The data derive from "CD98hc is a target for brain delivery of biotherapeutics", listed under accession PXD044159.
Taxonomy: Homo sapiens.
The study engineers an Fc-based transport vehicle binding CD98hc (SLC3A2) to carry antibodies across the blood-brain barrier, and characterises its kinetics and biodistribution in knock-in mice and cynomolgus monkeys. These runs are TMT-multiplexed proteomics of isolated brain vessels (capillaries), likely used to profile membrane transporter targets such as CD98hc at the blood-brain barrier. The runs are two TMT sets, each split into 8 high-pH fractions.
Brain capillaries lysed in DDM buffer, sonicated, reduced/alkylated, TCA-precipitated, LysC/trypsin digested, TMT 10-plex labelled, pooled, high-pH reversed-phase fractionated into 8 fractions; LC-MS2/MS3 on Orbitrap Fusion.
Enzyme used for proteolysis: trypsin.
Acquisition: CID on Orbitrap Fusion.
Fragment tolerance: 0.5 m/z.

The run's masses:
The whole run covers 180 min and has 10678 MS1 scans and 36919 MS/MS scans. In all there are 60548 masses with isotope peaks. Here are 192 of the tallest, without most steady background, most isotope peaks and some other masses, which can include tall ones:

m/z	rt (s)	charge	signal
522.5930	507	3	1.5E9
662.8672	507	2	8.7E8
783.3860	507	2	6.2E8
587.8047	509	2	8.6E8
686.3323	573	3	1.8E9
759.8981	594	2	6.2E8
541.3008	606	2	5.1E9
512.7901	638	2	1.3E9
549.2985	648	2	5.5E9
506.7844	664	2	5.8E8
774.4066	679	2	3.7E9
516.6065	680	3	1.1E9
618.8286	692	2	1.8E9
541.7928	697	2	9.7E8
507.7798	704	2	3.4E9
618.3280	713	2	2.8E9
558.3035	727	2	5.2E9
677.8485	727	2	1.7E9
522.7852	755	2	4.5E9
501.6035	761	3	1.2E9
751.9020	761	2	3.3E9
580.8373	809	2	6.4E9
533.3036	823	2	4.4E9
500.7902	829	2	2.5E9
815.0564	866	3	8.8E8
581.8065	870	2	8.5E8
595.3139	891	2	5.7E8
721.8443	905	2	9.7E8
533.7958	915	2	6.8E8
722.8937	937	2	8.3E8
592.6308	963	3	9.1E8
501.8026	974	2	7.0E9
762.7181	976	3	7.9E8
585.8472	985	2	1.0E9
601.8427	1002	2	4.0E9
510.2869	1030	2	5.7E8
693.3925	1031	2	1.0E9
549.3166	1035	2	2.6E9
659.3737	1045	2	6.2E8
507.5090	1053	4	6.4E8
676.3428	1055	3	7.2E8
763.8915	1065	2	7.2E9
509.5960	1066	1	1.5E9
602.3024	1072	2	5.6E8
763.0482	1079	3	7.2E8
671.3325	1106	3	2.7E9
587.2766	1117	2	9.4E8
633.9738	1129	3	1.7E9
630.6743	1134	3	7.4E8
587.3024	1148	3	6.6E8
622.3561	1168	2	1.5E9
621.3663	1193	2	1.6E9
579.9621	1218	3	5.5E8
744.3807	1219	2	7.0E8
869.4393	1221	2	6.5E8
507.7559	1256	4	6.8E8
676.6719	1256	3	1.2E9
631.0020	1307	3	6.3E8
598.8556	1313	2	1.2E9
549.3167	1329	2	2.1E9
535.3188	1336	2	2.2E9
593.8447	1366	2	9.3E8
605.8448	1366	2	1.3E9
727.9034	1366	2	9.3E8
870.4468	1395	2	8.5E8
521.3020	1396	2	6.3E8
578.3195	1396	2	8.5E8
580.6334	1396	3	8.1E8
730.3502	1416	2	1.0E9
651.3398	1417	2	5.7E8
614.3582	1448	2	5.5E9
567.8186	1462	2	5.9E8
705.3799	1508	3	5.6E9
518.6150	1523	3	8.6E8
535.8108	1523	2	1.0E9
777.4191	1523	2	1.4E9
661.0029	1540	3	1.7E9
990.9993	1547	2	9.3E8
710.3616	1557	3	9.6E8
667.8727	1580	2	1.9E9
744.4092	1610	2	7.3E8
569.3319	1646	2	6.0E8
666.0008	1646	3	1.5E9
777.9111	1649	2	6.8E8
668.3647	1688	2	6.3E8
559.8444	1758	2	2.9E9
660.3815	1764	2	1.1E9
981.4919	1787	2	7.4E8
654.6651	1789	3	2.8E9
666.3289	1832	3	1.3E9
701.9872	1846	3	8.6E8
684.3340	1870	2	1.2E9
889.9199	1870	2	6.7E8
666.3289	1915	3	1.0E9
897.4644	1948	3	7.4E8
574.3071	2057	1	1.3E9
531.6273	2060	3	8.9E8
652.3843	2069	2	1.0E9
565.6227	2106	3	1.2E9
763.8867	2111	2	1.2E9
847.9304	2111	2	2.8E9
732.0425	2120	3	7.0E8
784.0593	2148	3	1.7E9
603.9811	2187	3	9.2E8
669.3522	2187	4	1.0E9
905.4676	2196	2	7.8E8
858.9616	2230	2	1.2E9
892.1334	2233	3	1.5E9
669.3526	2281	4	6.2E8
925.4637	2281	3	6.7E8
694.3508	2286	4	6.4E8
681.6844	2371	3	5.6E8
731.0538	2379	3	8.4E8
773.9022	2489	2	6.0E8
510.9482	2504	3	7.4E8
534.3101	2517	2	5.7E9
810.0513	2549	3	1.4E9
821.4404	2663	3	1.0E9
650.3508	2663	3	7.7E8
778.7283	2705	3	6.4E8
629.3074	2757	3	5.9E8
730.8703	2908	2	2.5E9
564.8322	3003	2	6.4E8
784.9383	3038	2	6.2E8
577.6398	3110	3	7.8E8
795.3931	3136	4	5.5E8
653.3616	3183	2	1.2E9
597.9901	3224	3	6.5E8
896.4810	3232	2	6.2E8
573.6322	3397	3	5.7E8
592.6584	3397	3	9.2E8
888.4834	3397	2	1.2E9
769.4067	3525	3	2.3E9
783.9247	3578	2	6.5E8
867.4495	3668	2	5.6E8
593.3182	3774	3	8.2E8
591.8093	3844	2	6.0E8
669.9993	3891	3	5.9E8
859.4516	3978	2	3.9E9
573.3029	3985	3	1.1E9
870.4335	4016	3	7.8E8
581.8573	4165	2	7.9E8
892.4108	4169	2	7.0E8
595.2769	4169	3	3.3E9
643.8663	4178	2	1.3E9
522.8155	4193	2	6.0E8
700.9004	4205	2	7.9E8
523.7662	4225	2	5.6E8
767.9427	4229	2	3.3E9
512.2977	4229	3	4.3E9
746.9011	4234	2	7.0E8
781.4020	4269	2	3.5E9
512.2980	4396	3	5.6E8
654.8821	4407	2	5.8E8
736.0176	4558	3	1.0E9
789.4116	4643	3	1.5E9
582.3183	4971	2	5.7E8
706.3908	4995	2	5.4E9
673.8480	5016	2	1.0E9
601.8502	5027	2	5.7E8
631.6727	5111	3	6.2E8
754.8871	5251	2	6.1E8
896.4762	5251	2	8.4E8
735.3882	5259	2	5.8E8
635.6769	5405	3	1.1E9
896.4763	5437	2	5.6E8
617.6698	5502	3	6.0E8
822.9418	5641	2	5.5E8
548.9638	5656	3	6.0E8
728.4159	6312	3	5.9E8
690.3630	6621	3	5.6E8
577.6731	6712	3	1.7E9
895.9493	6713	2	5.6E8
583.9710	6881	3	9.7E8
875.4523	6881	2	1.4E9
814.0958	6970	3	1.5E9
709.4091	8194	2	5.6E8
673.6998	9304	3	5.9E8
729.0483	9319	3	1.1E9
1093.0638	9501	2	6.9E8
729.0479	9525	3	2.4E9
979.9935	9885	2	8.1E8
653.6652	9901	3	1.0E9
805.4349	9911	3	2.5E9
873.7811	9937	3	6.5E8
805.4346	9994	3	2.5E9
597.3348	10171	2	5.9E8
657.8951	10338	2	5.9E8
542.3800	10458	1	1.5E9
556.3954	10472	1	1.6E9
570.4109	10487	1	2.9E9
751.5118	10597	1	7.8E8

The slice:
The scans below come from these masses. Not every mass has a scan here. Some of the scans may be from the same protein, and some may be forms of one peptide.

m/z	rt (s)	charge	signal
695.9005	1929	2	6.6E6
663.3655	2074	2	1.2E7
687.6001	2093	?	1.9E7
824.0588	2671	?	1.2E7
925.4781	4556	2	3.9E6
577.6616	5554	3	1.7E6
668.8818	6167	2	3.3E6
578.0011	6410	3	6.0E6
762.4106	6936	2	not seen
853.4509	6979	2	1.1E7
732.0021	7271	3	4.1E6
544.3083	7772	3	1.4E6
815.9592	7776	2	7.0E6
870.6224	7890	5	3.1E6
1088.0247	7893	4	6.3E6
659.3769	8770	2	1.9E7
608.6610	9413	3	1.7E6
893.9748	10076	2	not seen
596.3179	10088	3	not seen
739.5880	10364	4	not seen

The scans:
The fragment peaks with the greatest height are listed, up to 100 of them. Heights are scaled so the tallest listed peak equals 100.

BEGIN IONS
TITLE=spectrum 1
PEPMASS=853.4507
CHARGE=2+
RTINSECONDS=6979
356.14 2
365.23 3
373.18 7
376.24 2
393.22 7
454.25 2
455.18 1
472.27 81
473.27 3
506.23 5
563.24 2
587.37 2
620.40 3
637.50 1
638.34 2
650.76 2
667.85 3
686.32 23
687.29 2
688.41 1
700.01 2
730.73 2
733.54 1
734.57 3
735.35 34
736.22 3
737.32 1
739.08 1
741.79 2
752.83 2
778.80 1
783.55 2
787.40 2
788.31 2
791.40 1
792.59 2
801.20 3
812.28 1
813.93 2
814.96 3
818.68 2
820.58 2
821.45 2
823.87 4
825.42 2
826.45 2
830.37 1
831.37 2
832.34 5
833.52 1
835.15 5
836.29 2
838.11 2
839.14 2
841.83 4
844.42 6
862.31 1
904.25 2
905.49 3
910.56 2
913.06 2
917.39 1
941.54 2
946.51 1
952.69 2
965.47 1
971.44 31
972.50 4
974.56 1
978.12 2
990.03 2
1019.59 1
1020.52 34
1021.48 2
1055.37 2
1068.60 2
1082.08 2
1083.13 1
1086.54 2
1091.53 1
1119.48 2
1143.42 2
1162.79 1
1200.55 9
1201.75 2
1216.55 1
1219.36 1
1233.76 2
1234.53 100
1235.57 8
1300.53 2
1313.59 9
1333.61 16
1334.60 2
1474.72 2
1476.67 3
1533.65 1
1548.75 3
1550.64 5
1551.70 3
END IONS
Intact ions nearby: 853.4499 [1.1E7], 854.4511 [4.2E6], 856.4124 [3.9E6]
Ions assigned: {"y3 +PTR": 373.18, "y4 +V": 472.27, "y6 +VD": 686.32, "y9 +GLD": 971.44, "y11 +GD": 1143.42, "y12 +G": 1200.55, "y13 +L": 1313.59, "b1 +[TMT6plex]-Y": 393.22, "b2 +L": 506.23, "b4 +GG": 620.40, "b5 +D": 735.35, "b7 +GL": 905.49, "b8 +D": 1020.52, "b9 +V": 1119.48, "b10 +D": 1234.53, "b11 +V": 1333.61, "y3-NH3": 356.14, "a1": 365.23, "parent-H2O 2+": 844.42, "y4 13C": 473.27, "y6 13C": 687.29, "b5 13C": 736.22, "y9 13C": 972.50, "b8 13C": 1021.48, "b10 13C": 1235.57, "b11 13C": 1334.60}
Leading candidate: [TMT6plex]-YLGGDGLDVDVPTR - confident, 99%

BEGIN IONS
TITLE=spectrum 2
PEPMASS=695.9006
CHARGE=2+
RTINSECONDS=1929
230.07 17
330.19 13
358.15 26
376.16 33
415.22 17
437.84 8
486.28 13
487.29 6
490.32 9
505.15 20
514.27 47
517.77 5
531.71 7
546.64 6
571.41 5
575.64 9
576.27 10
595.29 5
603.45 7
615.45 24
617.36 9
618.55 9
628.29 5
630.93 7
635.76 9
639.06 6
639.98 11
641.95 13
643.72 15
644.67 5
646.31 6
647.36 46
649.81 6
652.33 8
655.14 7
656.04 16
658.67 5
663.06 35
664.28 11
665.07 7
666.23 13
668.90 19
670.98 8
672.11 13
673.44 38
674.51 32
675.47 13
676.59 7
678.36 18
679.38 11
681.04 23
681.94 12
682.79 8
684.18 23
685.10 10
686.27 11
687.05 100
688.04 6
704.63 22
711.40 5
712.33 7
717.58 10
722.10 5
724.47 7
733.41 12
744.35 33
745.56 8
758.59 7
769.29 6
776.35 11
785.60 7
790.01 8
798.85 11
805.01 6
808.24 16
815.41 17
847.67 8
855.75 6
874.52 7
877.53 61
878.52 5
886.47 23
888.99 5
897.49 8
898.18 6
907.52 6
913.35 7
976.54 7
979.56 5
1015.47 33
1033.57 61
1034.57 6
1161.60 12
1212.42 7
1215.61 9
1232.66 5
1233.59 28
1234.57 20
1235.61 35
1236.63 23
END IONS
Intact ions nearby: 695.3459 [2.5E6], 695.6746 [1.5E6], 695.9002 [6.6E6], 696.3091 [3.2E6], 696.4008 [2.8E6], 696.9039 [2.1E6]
Ions assigned: {"y1 +K[TMT6plex]": 376.16, "y2 +E": 505.15, "y3 +A": 576.27, "y4 +A": 647.36, "y5 +E": 776.35, "y6 +T": 877.53, "y7 +V": 976.54, "y8 +G": 1033.57, "b1 +[TMT6plex]-Q": 358.15, "b2 +G": 415.22, "b3 +V": 514.27, "b4 +T": 615.45, "b5 +E": 744.35, "b6 +A": 815.41, "b7 +A": 886.47, "b8 +E": 1015.47, "a1": 330.19, "a3": 486.28, "parent-H2O 2+": 687.05, "y6 13C": 878.52, "y8 13C": 1034.57}
Leading candidate: [TMT6plex]-QGVTEAAEK[TMT6plex] - confident, 99%

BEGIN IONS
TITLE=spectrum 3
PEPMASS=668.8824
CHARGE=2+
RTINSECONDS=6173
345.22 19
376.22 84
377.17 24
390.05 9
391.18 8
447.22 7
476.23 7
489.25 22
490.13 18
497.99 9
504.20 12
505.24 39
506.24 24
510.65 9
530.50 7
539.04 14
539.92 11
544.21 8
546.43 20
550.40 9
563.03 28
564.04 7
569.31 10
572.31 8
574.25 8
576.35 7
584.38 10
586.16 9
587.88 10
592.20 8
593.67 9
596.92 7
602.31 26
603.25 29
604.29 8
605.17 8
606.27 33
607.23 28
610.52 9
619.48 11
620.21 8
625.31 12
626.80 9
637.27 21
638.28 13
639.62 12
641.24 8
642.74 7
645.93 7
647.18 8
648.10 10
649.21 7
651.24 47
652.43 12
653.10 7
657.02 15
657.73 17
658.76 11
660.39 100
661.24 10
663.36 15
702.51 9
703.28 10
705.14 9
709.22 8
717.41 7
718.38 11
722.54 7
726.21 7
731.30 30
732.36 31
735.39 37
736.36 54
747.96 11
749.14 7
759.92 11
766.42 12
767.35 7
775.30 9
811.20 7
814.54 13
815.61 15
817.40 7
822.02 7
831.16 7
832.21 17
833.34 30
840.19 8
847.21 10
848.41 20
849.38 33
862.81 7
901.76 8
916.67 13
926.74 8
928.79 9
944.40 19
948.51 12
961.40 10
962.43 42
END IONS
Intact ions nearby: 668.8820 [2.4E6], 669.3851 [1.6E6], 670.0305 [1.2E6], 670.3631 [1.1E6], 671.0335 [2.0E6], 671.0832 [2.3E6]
Ions assigned: {"y1 +K[TMT6plex]": 376.22, "y2 +E": 505.24, "y3 +T": 606.27, "y4 +E": 735.39, "y5 +I": 848.41, "b3 +LFE": 390.05, "b4 +V": 489.25, "b5 +I": 602.31, "b6 +E": 731.30, "b8 +TE": 961.40, "y4-H2O": 717.41, "y1 13C": 377.17}
Leading candidate: LFEVIETEK[TMT6plex] - confident, 99%

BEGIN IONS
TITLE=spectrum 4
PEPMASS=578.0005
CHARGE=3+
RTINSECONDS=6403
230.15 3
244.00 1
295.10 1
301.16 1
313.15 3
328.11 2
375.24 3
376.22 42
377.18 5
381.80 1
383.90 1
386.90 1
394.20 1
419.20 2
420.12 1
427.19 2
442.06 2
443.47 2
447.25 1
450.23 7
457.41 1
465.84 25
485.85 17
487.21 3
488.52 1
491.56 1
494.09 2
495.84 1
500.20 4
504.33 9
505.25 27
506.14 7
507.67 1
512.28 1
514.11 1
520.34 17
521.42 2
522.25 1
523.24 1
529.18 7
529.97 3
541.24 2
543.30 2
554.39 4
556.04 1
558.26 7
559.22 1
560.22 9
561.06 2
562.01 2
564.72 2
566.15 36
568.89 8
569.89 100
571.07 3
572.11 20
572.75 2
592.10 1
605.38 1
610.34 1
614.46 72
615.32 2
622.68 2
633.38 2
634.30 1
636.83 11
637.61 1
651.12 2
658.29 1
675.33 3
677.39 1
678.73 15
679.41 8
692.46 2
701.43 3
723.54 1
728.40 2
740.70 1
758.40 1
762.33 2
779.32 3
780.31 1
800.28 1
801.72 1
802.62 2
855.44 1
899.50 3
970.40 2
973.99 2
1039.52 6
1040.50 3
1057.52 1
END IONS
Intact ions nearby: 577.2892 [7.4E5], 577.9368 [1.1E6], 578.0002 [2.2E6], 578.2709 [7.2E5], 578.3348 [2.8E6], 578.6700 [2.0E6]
Ions assigned: {"y1 +K[TMT6plex]": 376.22, "y2 +E": 505.25, "y4 +VA": 675.33, "y5 +S": 762.33, "y9 2+": 560.22, "b7": 899.50, "b7 2+": 450.23, "b8 2+ +A": 485.85, "b9 2+ +S": 529.18, "y3-H2O": 558.26, "b9-H2O": 1039.52, "b9-H2O 2+": 520.34, "b10-H2O 2+": 569.89, "b11 2+ or b4": 614.46, "b12 2+ or y12-H2O 2+": 678.73, "parent-H2O 3+": 572.11, "y1 13C": 377.18, "y2 13C": 506.14, "y3-H2O 13C": 559.22}
Leading candidate: [TMT6plex]-EGVVQ[Deamidated]GVASVAEK[TMT6plex] - likely, 80%

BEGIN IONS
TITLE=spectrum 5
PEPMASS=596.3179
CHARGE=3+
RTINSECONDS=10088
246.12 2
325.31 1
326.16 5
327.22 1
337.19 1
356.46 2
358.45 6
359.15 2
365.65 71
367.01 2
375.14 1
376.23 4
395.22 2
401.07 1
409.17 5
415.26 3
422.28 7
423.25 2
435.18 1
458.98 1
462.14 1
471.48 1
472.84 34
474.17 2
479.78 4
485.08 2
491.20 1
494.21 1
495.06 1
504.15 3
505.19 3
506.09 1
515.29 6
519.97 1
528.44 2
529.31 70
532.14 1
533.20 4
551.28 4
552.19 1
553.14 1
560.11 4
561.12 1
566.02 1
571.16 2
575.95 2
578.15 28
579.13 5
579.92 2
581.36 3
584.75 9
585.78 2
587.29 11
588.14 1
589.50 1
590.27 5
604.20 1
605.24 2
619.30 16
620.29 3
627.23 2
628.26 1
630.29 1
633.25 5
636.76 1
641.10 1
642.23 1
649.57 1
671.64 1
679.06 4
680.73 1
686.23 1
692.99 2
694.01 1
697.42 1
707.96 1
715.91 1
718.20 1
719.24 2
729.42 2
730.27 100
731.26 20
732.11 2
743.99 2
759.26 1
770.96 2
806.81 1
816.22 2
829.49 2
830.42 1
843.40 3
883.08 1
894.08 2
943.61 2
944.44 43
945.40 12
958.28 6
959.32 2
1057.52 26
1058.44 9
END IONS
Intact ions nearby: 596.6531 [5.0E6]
Ions assigned: {"y2 +AR": 246.12, "y4 +EE": 504.15, "y5 +E": 633.25, "y6 +P": 730.27, "y6 2+": 365.65, "y7 +I": 843.40, "y7 2+": 422.28, "y8 +D": 958.28, "y8 2+": 479.78, "y10 2+ +PL": 584.75, "b3 +[TMT6plex]-FEL": 619.30, "b6 +PLD": 944.44, "b6 2+": 472.84, "b7 +I": 1057.52, "b7 2+": 529.31, "b8 2+ +P": 578.15, "b3 13C": 620.29, "y6 13C": 731.26, "b6 13C": 945.40, "y8 13C": 959.32, "b7 13C": 1058.44}
Leading candidate: [TMT6plex]-FELPLDIPEEEAR - confident, 99%

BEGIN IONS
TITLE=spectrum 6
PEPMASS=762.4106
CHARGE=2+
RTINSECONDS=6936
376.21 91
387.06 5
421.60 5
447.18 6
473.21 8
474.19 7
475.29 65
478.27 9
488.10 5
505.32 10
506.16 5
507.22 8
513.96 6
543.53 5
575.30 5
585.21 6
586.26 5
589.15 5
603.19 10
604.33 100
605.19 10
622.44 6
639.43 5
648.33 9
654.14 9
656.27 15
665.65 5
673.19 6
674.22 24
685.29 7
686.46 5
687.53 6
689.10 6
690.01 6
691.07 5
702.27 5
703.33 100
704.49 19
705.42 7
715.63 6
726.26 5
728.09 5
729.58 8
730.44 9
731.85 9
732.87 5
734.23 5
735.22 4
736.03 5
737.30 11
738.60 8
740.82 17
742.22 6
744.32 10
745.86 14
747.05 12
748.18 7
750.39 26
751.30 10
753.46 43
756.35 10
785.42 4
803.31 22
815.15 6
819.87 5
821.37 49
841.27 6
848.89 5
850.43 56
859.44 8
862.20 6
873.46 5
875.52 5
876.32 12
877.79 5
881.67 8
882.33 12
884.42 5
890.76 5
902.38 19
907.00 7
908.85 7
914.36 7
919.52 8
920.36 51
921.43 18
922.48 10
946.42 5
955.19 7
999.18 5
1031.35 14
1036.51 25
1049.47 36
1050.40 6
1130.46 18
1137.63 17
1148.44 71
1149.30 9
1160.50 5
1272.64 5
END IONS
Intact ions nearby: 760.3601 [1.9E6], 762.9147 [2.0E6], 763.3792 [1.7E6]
Ions assigned: {"y1 +K[TMT6plex]": 376.21, "y2 +V": 475.29, "y3 +E": 604.33, "y4 +V": 703.33, "y5 +F": 850.43, "y7 +DA": 1036.51, "y8 +T": 1137.63, "b4": 387.06, "b5 +T": 488.10, "b6 +D": 603.19, "b7 +A": 674.22, "b8 +F": 821.37, "b9 +V": 920.36, "b10 +E": 1049.47, "b11 +V": 1148.44, "b6-H2O": 585.21, "b7-H2O": 656.27, "b8-H2O": 803.31, "b9-H2O": 902.38, "b10-H2O": 1031.35, "b11-H2O": 1130.46, "parent-H2O 2+": 753.46, "y3 13C": 605.19, "y4 13C": 704.49, "b10 13C": 1050.40, "b11 13C": 1149.30}
Leading candidate: ASDLTDAFVEVK[TMT6plex] - confident, 99%

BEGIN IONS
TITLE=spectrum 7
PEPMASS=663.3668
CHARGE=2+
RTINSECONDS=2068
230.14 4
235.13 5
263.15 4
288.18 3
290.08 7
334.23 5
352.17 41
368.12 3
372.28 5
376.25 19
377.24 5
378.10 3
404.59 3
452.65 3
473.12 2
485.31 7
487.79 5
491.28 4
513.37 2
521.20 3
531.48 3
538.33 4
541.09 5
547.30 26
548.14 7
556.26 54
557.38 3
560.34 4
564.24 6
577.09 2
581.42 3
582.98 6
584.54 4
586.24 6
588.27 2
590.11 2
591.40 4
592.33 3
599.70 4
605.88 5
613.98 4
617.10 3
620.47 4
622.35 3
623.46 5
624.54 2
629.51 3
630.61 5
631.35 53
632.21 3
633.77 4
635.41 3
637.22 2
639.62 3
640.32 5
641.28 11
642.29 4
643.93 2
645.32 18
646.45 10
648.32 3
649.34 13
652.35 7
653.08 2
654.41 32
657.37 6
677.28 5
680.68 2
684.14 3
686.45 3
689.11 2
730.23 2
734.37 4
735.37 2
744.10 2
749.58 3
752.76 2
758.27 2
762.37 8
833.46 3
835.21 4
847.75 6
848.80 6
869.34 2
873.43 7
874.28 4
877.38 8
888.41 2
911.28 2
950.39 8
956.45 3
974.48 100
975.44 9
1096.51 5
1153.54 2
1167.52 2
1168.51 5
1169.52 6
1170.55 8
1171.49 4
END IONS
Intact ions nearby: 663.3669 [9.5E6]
Ions assigned: {"y1 +K[TMT6plex]": 376.25, "y2 +D": 491.28, "y3 +T": 592.33, "y4 +G": 649.34, "y5 +L": 762.37, "y6 +D": 877.38, "y7 +P": 974.48, "y8 2+ +H": 556.26, "b3 +TLH": 352.17, "b5 +PD": 564.24, "b6 +L": 677.28, "b7 +G": 734.37, "b9 +TD": 950.39, "y4-H2O": 631.35, "y7-H2O": 956.45, "y8-H2O 2+": 547.30, "b3-H2O": 334.23, "parent-H2O 2+": 654.41, "y1 13C": 377.24, "b7 13C": 735.37, "y7 13C": 975.44}
Leading candidate: TLHPDLGTDK[TMT6plex] - confident, 99%

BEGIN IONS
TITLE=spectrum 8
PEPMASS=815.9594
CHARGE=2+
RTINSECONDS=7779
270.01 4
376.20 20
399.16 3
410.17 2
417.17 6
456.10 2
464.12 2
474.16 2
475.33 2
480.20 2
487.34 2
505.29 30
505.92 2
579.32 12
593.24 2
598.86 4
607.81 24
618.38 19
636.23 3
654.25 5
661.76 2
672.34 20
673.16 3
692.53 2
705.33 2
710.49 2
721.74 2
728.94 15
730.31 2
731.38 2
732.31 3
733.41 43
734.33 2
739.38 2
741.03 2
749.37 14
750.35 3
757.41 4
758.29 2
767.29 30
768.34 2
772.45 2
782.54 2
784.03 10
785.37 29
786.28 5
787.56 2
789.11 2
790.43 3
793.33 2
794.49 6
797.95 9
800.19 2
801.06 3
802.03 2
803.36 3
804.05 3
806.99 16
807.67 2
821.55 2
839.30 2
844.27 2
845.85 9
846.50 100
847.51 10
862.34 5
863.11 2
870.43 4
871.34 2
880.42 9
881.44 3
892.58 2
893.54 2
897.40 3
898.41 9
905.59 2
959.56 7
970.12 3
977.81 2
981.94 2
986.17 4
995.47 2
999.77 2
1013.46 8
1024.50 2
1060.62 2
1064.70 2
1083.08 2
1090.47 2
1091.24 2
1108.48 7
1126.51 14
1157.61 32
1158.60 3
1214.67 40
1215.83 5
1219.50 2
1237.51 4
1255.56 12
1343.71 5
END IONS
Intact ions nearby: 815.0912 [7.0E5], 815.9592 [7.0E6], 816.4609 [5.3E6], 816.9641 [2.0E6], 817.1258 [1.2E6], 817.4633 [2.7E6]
Ions assigned: {"y1 +K[TMT6plex]": 376.20, "y2 +E": 505.29, "y3 +I": 618.38, "y4 +D": 733.41, "y5 +L": 846.50, "y6 +I": 959.56, "y7 +T": 1060.62, "y8 +P": 1157.61, "y8 2+": 579.32, "y9 +G": 1214.67, "y9 2+": 607.81, "y10 +E": 1343.71, "y11 2+ +L": 728.94, "b4": 417.17, "b5 +G": 474.16, "b8 +PTI": 785.37, "b9 +L": 898.41, "b10 +D": 1013.46, "b11 +I": 1126.51, "b12 +E": 1255.56, "y2-H2O": 487.34, "b3-H2O": 270.01, "b4-H2O": 399.16, "b7-H2O": 654.25, "b8-H2O": 767.29, "b9-H2O": 880.42, "b11-H2O": 1108.48, "b12-H2O": 1237.51, "a8": 757.41, "a9": 870.43, "b7 or y10 2+": 672.34, "parent-H2O 2+": 806.99, "y4 13C": 734.33, "b8-H2O 13C": 768.34, "b8 13C": 786.28, "y5 13C": 847.51, "b9-H2O 13C": 881.44, "y8 13C": 1158.60, "y9 13C": 1215.83}
Leading candidate: SSLEGPTILDIEK[TMT6plex] - confident, 99%

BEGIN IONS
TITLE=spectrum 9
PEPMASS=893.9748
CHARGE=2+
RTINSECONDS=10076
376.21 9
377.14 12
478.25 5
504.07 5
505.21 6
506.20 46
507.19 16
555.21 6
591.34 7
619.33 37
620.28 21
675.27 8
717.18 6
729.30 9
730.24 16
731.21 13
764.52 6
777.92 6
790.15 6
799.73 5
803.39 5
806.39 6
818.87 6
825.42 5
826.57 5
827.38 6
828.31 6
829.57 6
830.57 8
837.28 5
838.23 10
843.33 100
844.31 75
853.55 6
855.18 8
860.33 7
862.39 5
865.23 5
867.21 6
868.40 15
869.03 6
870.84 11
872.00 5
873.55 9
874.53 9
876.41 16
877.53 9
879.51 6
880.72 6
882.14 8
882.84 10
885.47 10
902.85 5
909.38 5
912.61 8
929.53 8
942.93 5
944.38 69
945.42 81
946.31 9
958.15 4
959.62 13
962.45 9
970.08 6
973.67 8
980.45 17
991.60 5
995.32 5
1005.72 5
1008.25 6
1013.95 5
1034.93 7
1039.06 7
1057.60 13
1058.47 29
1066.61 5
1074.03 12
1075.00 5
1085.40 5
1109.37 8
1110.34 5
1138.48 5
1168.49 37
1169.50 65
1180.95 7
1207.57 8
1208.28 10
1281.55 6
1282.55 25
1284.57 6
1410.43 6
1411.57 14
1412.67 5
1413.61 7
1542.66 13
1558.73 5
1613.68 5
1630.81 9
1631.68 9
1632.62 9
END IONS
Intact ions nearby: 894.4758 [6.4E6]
The same neutral mass as scan 5, in a different charge state and at about the same time. The peaks in common include that scan's b3, b6, b7, y4, y6 and y7.
Ions assigned: {"y4": 504.07, "y6 +PE": 730.24, "y7 +I": 843.33, "y10 +PLD": 1168.49, "y11 +L": 1281.55, "b1 +[TMT6plex]-F": 377.14, "b2 +E": 506.20, "b3 +L": 619.33, "b5 +PL": 829.57, "b6 +D": 944.38, "b7 +I": 1057.60, "b10 +PEE": 1412.67, "y7-H2O": 825.42, "a2": 478.25, "a3": 591.34, "b2 13C": 507.19}
Leading candidate: [TMT6plex]-FELPLDIPEEEAR - confident, 99%

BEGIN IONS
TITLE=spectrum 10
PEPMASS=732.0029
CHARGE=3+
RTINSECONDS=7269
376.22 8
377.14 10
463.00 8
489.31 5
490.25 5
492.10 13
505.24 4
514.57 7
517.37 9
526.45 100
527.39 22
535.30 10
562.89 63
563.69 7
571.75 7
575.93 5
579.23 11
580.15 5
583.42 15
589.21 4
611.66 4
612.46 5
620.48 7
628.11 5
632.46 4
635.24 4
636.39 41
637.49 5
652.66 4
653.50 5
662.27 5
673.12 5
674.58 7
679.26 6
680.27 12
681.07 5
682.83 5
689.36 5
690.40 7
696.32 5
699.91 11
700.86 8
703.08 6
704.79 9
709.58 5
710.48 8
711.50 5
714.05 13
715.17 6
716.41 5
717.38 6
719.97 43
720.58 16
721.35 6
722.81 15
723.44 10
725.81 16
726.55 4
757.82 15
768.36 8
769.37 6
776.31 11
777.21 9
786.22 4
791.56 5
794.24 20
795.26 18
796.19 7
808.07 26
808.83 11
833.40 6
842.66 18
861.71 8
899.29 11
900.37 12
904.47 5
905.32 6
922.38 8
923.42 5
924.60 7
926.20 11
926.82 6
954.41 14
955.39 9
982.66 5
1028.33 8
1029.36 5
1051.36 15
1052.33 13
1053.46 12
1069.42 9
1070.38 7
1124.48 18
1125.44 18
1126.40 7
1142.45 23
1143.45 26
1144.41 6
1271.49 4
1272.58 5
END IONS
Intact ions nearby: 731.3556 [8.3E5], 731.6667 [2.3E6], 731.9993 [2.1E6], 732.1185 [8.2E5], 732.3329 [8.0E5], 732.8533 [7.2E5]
Ions assigned: {"y3 +SDR": 377.14, "y4 +D": 492.10, "y5 +S": 579.23, "y6 +T": 680.27, "y7 +N": 794.24, "y8 +Q": 922.38, "y9 +F": 1069.42, "y9 2+": 535.30, "y11 2+ +EA": 635.24, "y12 2+ +E": 699.91, "b8": 1124.48, "b8 2+": 562.89, "b9 +F": 1271.49, "b9 2+": 636.39, "b11 2+ +QN": 757.82, "b12 2+ +T": 808.07, "y9-H2O": 1051.36, "parent-H2O 3+": 725.81, "y5 13C": 580.15, "y6 13C": 681.07, "y8 13C": 923.42, "y9-H2O 13C": 1052.33, "y9 13C": 1070.38}
Leading candidate: [TMT6plex]-ALSMYEEAFQNTSDSDR as its M+1 isotope - probable, 90%

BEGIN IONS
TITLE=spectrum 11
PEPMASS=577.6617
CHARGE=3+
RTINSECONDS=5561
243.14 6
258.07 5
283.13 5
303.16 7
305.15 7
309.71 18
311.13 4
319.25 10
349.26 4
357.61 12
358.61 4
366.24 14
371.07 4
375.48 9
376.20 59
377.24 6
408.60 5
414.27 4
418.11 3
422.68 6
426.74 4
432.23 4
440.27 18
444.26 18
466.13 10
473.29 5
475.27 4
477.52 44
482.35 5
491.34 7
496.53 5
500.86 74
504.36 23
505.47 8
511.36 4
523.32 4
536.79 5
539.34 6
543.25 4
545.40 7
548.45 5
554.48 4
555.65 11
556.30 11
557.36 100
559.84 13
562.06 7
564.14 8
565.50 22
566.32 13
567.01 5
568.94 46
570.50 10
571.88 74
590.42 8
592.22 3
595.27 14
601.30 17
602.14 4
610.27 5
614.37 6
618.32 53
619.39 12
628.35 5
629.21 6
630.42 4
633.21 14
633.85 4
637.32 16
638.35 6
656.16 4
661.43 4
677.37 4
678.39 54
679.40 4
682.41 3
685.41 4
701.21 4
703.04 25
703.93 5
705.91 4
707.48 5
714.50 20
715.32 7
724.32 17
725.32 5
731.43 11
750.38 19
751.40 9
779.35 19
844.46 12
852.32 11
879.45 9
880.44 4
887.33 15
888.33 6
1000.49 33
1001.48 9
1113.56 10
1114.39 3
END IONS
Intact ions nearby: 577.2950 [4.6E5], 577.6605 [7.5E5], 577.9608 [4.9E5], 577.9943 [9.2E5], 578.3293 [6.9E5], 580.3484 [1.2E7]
Ions assigned: {"y1 +K[TMT6plex]": 376.20, "y2 +Q": 504.36, "y3 +N": 618.32, "y3 2+": 309.71, "y4 +I": 731.43, "y4 2+": 366.24, "y5 +L": 844.46, "y5 2+": 422.68, "b6": 887.33, "b6 2+": 444.26, "b7 +L": 1000.49, "b7 2+": 500.86, "b8 +I": 1113.56, "b8 2+": 557.36, "b10 2+ +NQ": 678.39, "y3-NH3": 601.30, "parent-H2O 3+": 571.88, "y1 13C": 377.24, "y2 13C": 505.47, "y3-NH3 13C": 602.14, "y3 13C": 619.39, "b6 13C": 888.33, "b7 13C": 1001.48, "b8 13C": 1114.39}
Leading candidate: [TMT6plex]-DEINDALINQK[TMT6plex] - confident, 99%

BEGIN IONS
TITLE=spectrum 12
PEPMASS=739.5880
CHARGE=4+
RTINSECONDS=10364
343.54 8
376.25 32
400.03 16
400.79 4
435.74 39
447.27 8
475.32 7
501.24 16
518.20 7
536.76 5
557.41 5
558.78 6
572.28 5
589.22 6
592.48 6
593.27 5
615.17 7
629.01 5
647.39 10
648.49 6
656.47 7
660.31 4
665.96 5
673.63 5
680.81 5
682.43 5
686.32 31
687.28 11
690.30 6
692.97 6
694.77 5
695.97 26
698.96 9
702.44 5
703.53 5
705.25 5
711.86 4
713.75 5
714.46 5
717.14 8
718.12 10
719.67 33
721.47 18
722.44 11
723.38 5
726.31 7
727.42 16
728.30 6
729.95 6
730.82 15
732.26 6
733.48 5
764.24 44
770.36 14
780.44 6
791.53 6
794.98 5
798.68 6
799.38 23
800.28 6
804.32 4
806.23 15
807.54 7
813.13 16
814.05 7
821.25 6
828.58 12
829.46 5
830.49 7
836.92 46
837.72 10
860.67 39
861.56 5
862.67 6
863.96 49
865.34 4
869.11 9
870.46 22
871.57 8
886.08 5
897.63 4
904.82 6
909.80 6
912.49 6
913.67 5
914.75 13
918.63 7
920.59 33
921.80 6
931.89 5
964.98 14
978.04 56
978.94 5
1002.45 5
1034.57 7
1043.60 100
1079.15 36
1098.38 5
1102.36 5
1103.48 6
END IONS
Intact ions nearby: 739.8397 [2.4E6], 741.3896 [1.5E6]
Ions assigned: {"y13 2+": 806.23, "y14 2+ +D": 863.96, "y15 2+ +I": 920.59, "y16 2+ +D": 978.04, "y17 2+ +M": 1043.60, "y17 3+": 695.97, "y18 2+ +A": 1079.15, "y18 3+": 719.67, "b3 +[TMT6plex]-GDV": 501.24, "b4 +A": 572.28, "b6 +GG": 686.32, "b7 +L": 799.38, "b8 +A": 870.46, "b6 13C": 687.28, "b7 13C": 800.28, "b8 13C": 871.57}
Leading candidate: [TMT6plex]-GDVAGGLAMDIDNC[Carbamidomethyl]SVMAVDC[Carbamidomethyl]EDRR - probable, 90%

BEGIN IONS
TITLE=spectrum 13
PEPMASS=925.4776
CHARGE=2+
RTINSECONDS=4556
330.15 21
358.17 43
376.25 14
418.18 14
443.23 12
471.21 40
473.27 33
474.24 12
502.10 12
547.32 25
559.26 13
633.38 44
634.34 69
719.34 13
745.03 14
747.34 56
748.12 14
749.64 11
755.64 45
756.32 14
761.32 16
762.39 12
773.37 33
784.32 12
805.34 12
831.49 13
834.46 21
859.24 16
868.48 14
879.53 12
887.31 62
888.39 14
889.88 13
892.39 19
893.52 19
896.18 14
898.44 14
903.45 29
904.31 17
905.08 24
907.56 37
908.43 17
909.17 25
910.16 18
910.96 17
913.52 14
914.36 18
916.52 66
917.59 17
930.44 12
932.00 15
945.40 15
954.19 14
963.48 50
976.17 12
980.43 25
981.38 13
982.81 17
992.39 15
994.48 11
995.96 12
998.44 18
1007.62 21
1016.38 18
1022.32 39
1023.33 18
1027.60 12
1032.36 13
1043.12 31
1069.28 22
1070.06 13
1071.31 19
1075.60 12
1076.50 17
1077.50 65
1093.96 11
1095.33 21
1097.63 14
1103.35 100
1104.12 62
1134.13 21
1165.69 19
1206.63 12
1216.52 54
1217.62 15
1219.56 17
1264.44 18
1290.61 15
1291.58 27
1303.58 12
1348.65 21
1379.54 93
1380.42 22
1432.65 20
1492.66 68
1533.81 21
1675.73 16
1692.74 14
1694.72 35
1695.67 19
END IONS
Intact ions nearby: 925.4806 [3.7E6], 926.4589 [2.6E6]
Ions assigned: {"y4": 418.18, "y5 +E": 547.32, "y7 +PE": 773.37, "y8 +N": 887.31, "y9 +E": 1016.38, "y10 +S": 1103.35, "y11 +L": 1216.52, "y12 +Y": 1379.54, "y13 +I": 1492.66, "b1 +[TMT6plex]-Q": 358.17, "b2 +I": 471.21, "b3 +Y": 634.34, "b4 +L": 747.34, "b5 +S": 834.46, "b6 +E": 963.48, "b7 +N": 1077.50, "b9 +PE": 1303.58, "b10 +E": 1432.65, "b11 +T": 1533.81, "b13 +AA": 1675.73, "y7-NH3": 756.32, "y9-H2O": 998.44, "b6-H2O": 945.40, "a1": 330.15, "a2": 443.23, "a4": 719.34, "parent-H2O 2+": 916.52, "y8 13C": 888.39, "y11 13C": 1217.62, "y12 13C": 1380.42}
Leading candidate: [TMT6plex]-QIYLSENPEETAAR - confident, 99%

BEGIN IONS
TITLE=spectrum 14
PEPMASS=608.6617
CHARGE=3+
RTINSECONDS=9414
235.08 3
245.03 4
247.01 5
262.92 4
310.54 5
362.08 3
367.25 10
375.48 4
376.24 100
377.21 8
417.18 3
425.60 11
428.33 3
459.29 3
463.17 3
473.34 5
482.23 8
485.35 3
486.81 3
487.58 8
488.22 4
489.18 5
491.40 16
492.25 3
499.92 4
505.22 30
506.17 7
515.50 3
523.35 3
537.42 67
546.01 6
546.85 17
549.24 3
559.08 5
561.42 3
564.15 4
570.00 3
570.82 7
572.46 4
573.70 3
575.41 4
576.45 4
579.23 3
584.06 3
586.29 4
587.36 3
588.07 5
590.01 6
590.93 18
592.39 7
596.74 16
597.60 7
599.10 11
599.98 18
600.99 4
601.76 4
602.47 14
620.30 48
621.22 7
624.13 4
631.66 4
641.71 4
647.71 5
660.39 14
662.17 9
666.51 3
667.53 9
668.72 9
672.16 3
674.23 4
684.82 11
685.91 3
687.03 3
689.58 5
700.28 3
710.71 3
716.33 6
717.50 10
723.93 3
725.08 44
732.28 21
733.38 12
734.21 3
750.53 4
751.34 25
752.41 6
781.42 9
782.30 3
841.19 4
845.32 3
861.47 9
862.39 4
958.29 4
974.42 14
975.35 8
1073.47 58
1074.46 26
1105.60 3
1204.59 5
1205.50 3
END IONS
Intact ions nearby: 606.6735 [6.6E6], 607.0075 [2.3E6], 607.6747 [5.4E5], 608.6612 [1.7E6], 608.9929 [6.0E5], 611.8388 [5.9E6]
Ions assigned: {"y1 +K[TMT6plex]": 376.24, "y2 +E": 505.22, "y3 +D": 620.30, "y4 +M": 751.34, "y5 2+ +V": 425.60, "y6 2+ +L": 482.23, "y7 2+ +E": 546.85, "y9 2+ +LQ": 667.53, "y11 2+ +VE": 781.42, "b3 +VYV": 362.08, "b7": 861.47, "b8 +L": 974.42, "b8 2+": 487.58, "b9 +V": 1073.47, "b9 2+": 537.42, "b10 +M": 1204.59, "b11 2+ +D": 660.39, "b12 2+ +E": 725.08, "b2-H2O": 245.03, "b5-H2O": 586.29, "a2": 235.08, "b6 or y10 2+": 732.28, "y1 13C": 377.21, "y2 13C": 506.17, "y3 13C": 621.22, "y4 13C": 752.41, "b7 13C": 862.39, "b8 13C": 975.35, "b9 13C": 1074.46, "b10 13C": 1205.50}
Leading candidate: VYVELQELVMDEK[TMT6plex] - confident, 99%

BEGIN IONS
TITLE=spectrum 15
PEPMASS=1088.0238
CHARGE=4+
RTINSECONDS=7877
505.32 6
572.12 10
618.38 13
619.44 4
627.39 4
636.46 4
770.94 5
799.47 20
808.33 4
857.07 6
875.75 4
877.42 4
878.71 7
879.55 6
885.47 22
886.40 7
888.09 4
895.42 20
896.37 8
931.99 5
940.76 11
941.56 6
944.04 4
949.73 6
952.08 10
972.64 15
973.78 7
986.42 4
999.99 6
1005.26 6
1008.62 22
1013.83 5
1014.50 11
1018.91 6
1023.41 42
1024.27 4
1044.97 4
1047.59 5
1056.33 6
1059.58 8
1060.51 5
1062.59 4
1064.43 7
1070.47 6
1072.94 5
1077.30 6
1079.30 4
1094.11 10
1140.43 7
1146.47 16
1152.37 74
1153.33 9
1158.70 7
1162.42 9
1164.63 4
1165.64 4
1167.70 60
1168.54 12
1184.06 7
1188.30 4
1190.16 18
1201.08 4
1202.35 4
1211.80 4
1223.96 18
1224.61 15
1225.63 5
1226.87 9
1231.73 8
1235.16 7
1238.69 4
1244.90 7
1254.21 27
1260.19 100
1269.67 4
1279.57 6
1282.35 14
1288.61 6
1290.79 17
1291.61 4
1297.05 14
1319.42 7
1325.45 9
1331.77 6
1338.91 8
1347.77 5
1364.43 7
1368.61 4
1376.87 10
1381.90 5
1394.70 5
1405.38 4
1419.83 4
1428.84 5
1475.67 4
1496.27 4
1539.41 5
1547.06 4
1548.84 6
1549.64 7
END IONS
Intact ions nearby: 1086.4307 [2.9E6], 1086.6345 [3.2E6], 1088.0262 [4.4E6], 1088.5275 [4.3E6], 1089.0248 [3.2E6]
Ions assigned: {"y2 +EK[TMT6plex]": 505.32, "y3 +L": 618.38, "y7": 972.64, "y8 +S": 1059.58, "y14 2+": 799.47, "y16 2+ +GD": 885.47, "y19 2+ +C[Carbamidomethyl]EQ": 1094.11, "y20 2+ +F": 1167.70, "y21 2+ +L": 1223.96, "y23 2+ +TQ": 1338.91, "y30 3+": 1152.37, "y31 3+ +L": 1190.16, "y33 3+ +PL": 1260.19, "b6": 572.12, "b9 +PLL": 895.42, "b18 2+": 952.08, "b19 2+ +L": 1008.62, "b21 2+ +FC[Carbamidomethyl]": 1162.42, "b22 2+ +E": 1226.87, "b23 2+ +Q": 1290.79, "b25 2+ +GD": 1376.87, "b38 3+": 1325.45, "b9-H2O": 877.42, "b37 3+ or b23-NH3 2+": 1282.35, "y3 13C": 619.44, "b9 13C": 896.37, "y7 13C": 973.78, "y8 13C": 1060.51}
Leading candidate: SGDPSQPLLPQHSSLETQLFC[Carbamidomethyl]EQGDGGTEGHSPSGILEK[TMT6plex] - confident, 99%

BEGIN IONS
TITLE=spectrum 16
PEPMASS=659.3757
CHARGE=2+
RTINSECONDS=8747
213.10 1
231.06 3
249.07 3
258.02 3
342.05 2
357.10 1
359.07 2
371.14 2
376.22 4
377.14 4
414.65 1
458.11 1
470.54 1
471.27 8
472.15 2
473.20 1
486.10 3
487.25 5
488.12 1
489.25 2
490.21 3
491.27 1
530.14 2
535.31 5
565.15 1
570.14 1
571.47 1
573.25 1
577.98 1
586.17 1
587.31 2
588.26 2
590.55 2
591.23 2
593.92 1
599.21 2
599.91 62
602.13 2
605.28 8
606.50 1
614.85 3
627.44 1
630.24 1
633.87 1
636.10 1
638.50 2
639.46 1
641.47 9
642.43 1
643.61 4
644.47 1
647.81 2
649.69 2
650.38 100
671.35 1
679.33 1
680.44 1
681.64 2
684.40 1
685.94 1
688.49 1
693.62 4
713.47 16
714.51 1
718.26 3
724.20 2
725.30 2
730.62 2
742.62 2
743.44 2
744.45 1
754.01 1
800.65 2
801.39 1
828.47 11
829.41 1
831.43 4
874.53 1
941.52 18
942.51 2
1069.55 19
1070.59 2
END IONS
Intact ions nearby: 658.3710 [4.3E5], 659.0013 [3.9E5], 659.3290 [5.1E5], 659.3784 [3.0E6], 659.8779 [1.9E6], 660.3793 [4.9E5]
Ions assigned: {"y2 +ET": 249.07, "y3 +Q": 377.14, "y4 +L": 490.21, "y5 +D": 605.28, "y6 +L": 718.26, "y7 +L": 831.43, "b3 +[TMT6plex]-GTV": 487.25, "b5 +LL": 713.47, "b6 +D": 828.47, "b7 +L": 941.52, "b8 +Q": 1069.55, "y2-H2O": 231.06, "y3-H2O": 359.07, "y5-H2O": 587.31, "y5-NH3": 588.26, "parent-H2O 2+": 650.38, "b3 13C": 488.12, "y4 13C": 491.27, "b5 13C": 714.51, "b6 13C": 829.41, "b7 13C": 942.51, "b8 13C": 1070.59}
Leading candidate: [TMT6plex]-GTVLLDLQET - confident, 99%

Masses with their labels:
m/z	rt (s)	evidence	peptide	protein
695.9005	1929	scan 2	[TMT6plex]-QGVTEAAEK[TMT6plex]	SNCB (or a close relative)
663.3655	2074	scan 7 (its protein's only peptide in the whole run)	TLHPDLGTDK[TMT6plex]	LDHA (rests on one peptide)
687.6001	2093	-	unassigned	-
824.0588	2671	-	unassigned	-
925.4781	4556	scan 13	[TMT6plex]-QIYLSENPEETAAR	APPL1
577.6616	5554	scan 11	[TMT6plex]-DEINDALINQK[TMT6plex]	MARK1
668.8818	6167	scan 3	LFEVIETEK[TMT6plex]	MARK1 (or a close relative)
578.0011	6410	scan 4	[TMT6plex]-EGVVQ[Deamidated]GVASVAEK[TMT6plex] (uncertain)	SNCB, if the peptide is right
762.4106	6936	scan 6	ASDLTDAFVEVK[TMT6plex]	C2CD5
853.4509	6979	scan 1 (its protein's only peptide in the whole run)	[TMT6plex]-YLGGDGLDVDVPTR	DEGS2 (rests on one peptide)
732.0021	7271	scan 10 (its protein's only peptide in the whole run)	[TMT6plex]-ALSMYEEAFQNTSDSDR as its M+1 isotope	NUP98 (rests on one peptide)
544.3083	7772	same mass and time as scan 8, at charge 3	SSLEGPTILDIEK[TMT6plex]	CYFIP1
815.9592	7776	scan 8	SSLEGPTILDIEK[TMT6plex]	CYFIP1
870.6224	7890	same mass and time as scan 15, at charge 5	SGDPSQPLLPQHSSLETQLFC[Carbamidomethyl]EQGDGGTEGHSPSGILEK[TMT6plex]	SLC4A1
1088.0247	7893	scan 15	SGDPSQPLLPQHSSLETQLFC[Carbamidomethyl]EQGDGGTEGHSPSGILEK[TMT6plex]	SLC4A1
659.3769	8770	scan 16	[TMT6plex]-GTVLLDLQET	SLC4A1
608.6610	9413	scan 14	VYVELQELVMDEK[TMT6plex]	SLC4A1
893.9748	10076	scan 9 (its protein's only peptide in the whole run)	[TMT6plex]-FELPLDIPEEEAR	UNC13A (rests on one peptide)
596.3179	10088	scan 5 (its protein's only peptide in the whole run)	[TMT6plex]-FELPLDIPEEEAR	UNC13A (rests on one peptide)
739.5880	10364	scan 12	[TMT6plex]-GDVAGGLAMDIDNC[Carbamidomethyl]SVMAVDC[Carbamidomethyl]EDRR	APPL1

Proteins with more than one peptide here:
- Scans 3 and 11: 2 peptides of Serine/threonine-protein kinase MARK1 (MARK1, Q9P0L2). These scans cover residues 122-130 and 347-357 of its 795 residues. 1 of the peptides could also come from a close relative.
- Scans 12 and 13: 2 peptides of DCC-interacting protein 13-alpha (APPL1, Q9UKG1). These scans cover residues 315-339 and 376-389 of its 709 residues.
- Scans 14, 15 and 16: 3 peptides of Band 3 anion transport protein (SLC4A1, P02730). These scans cover residues 57-69, 117-126 and 181-219 of its 911 residues.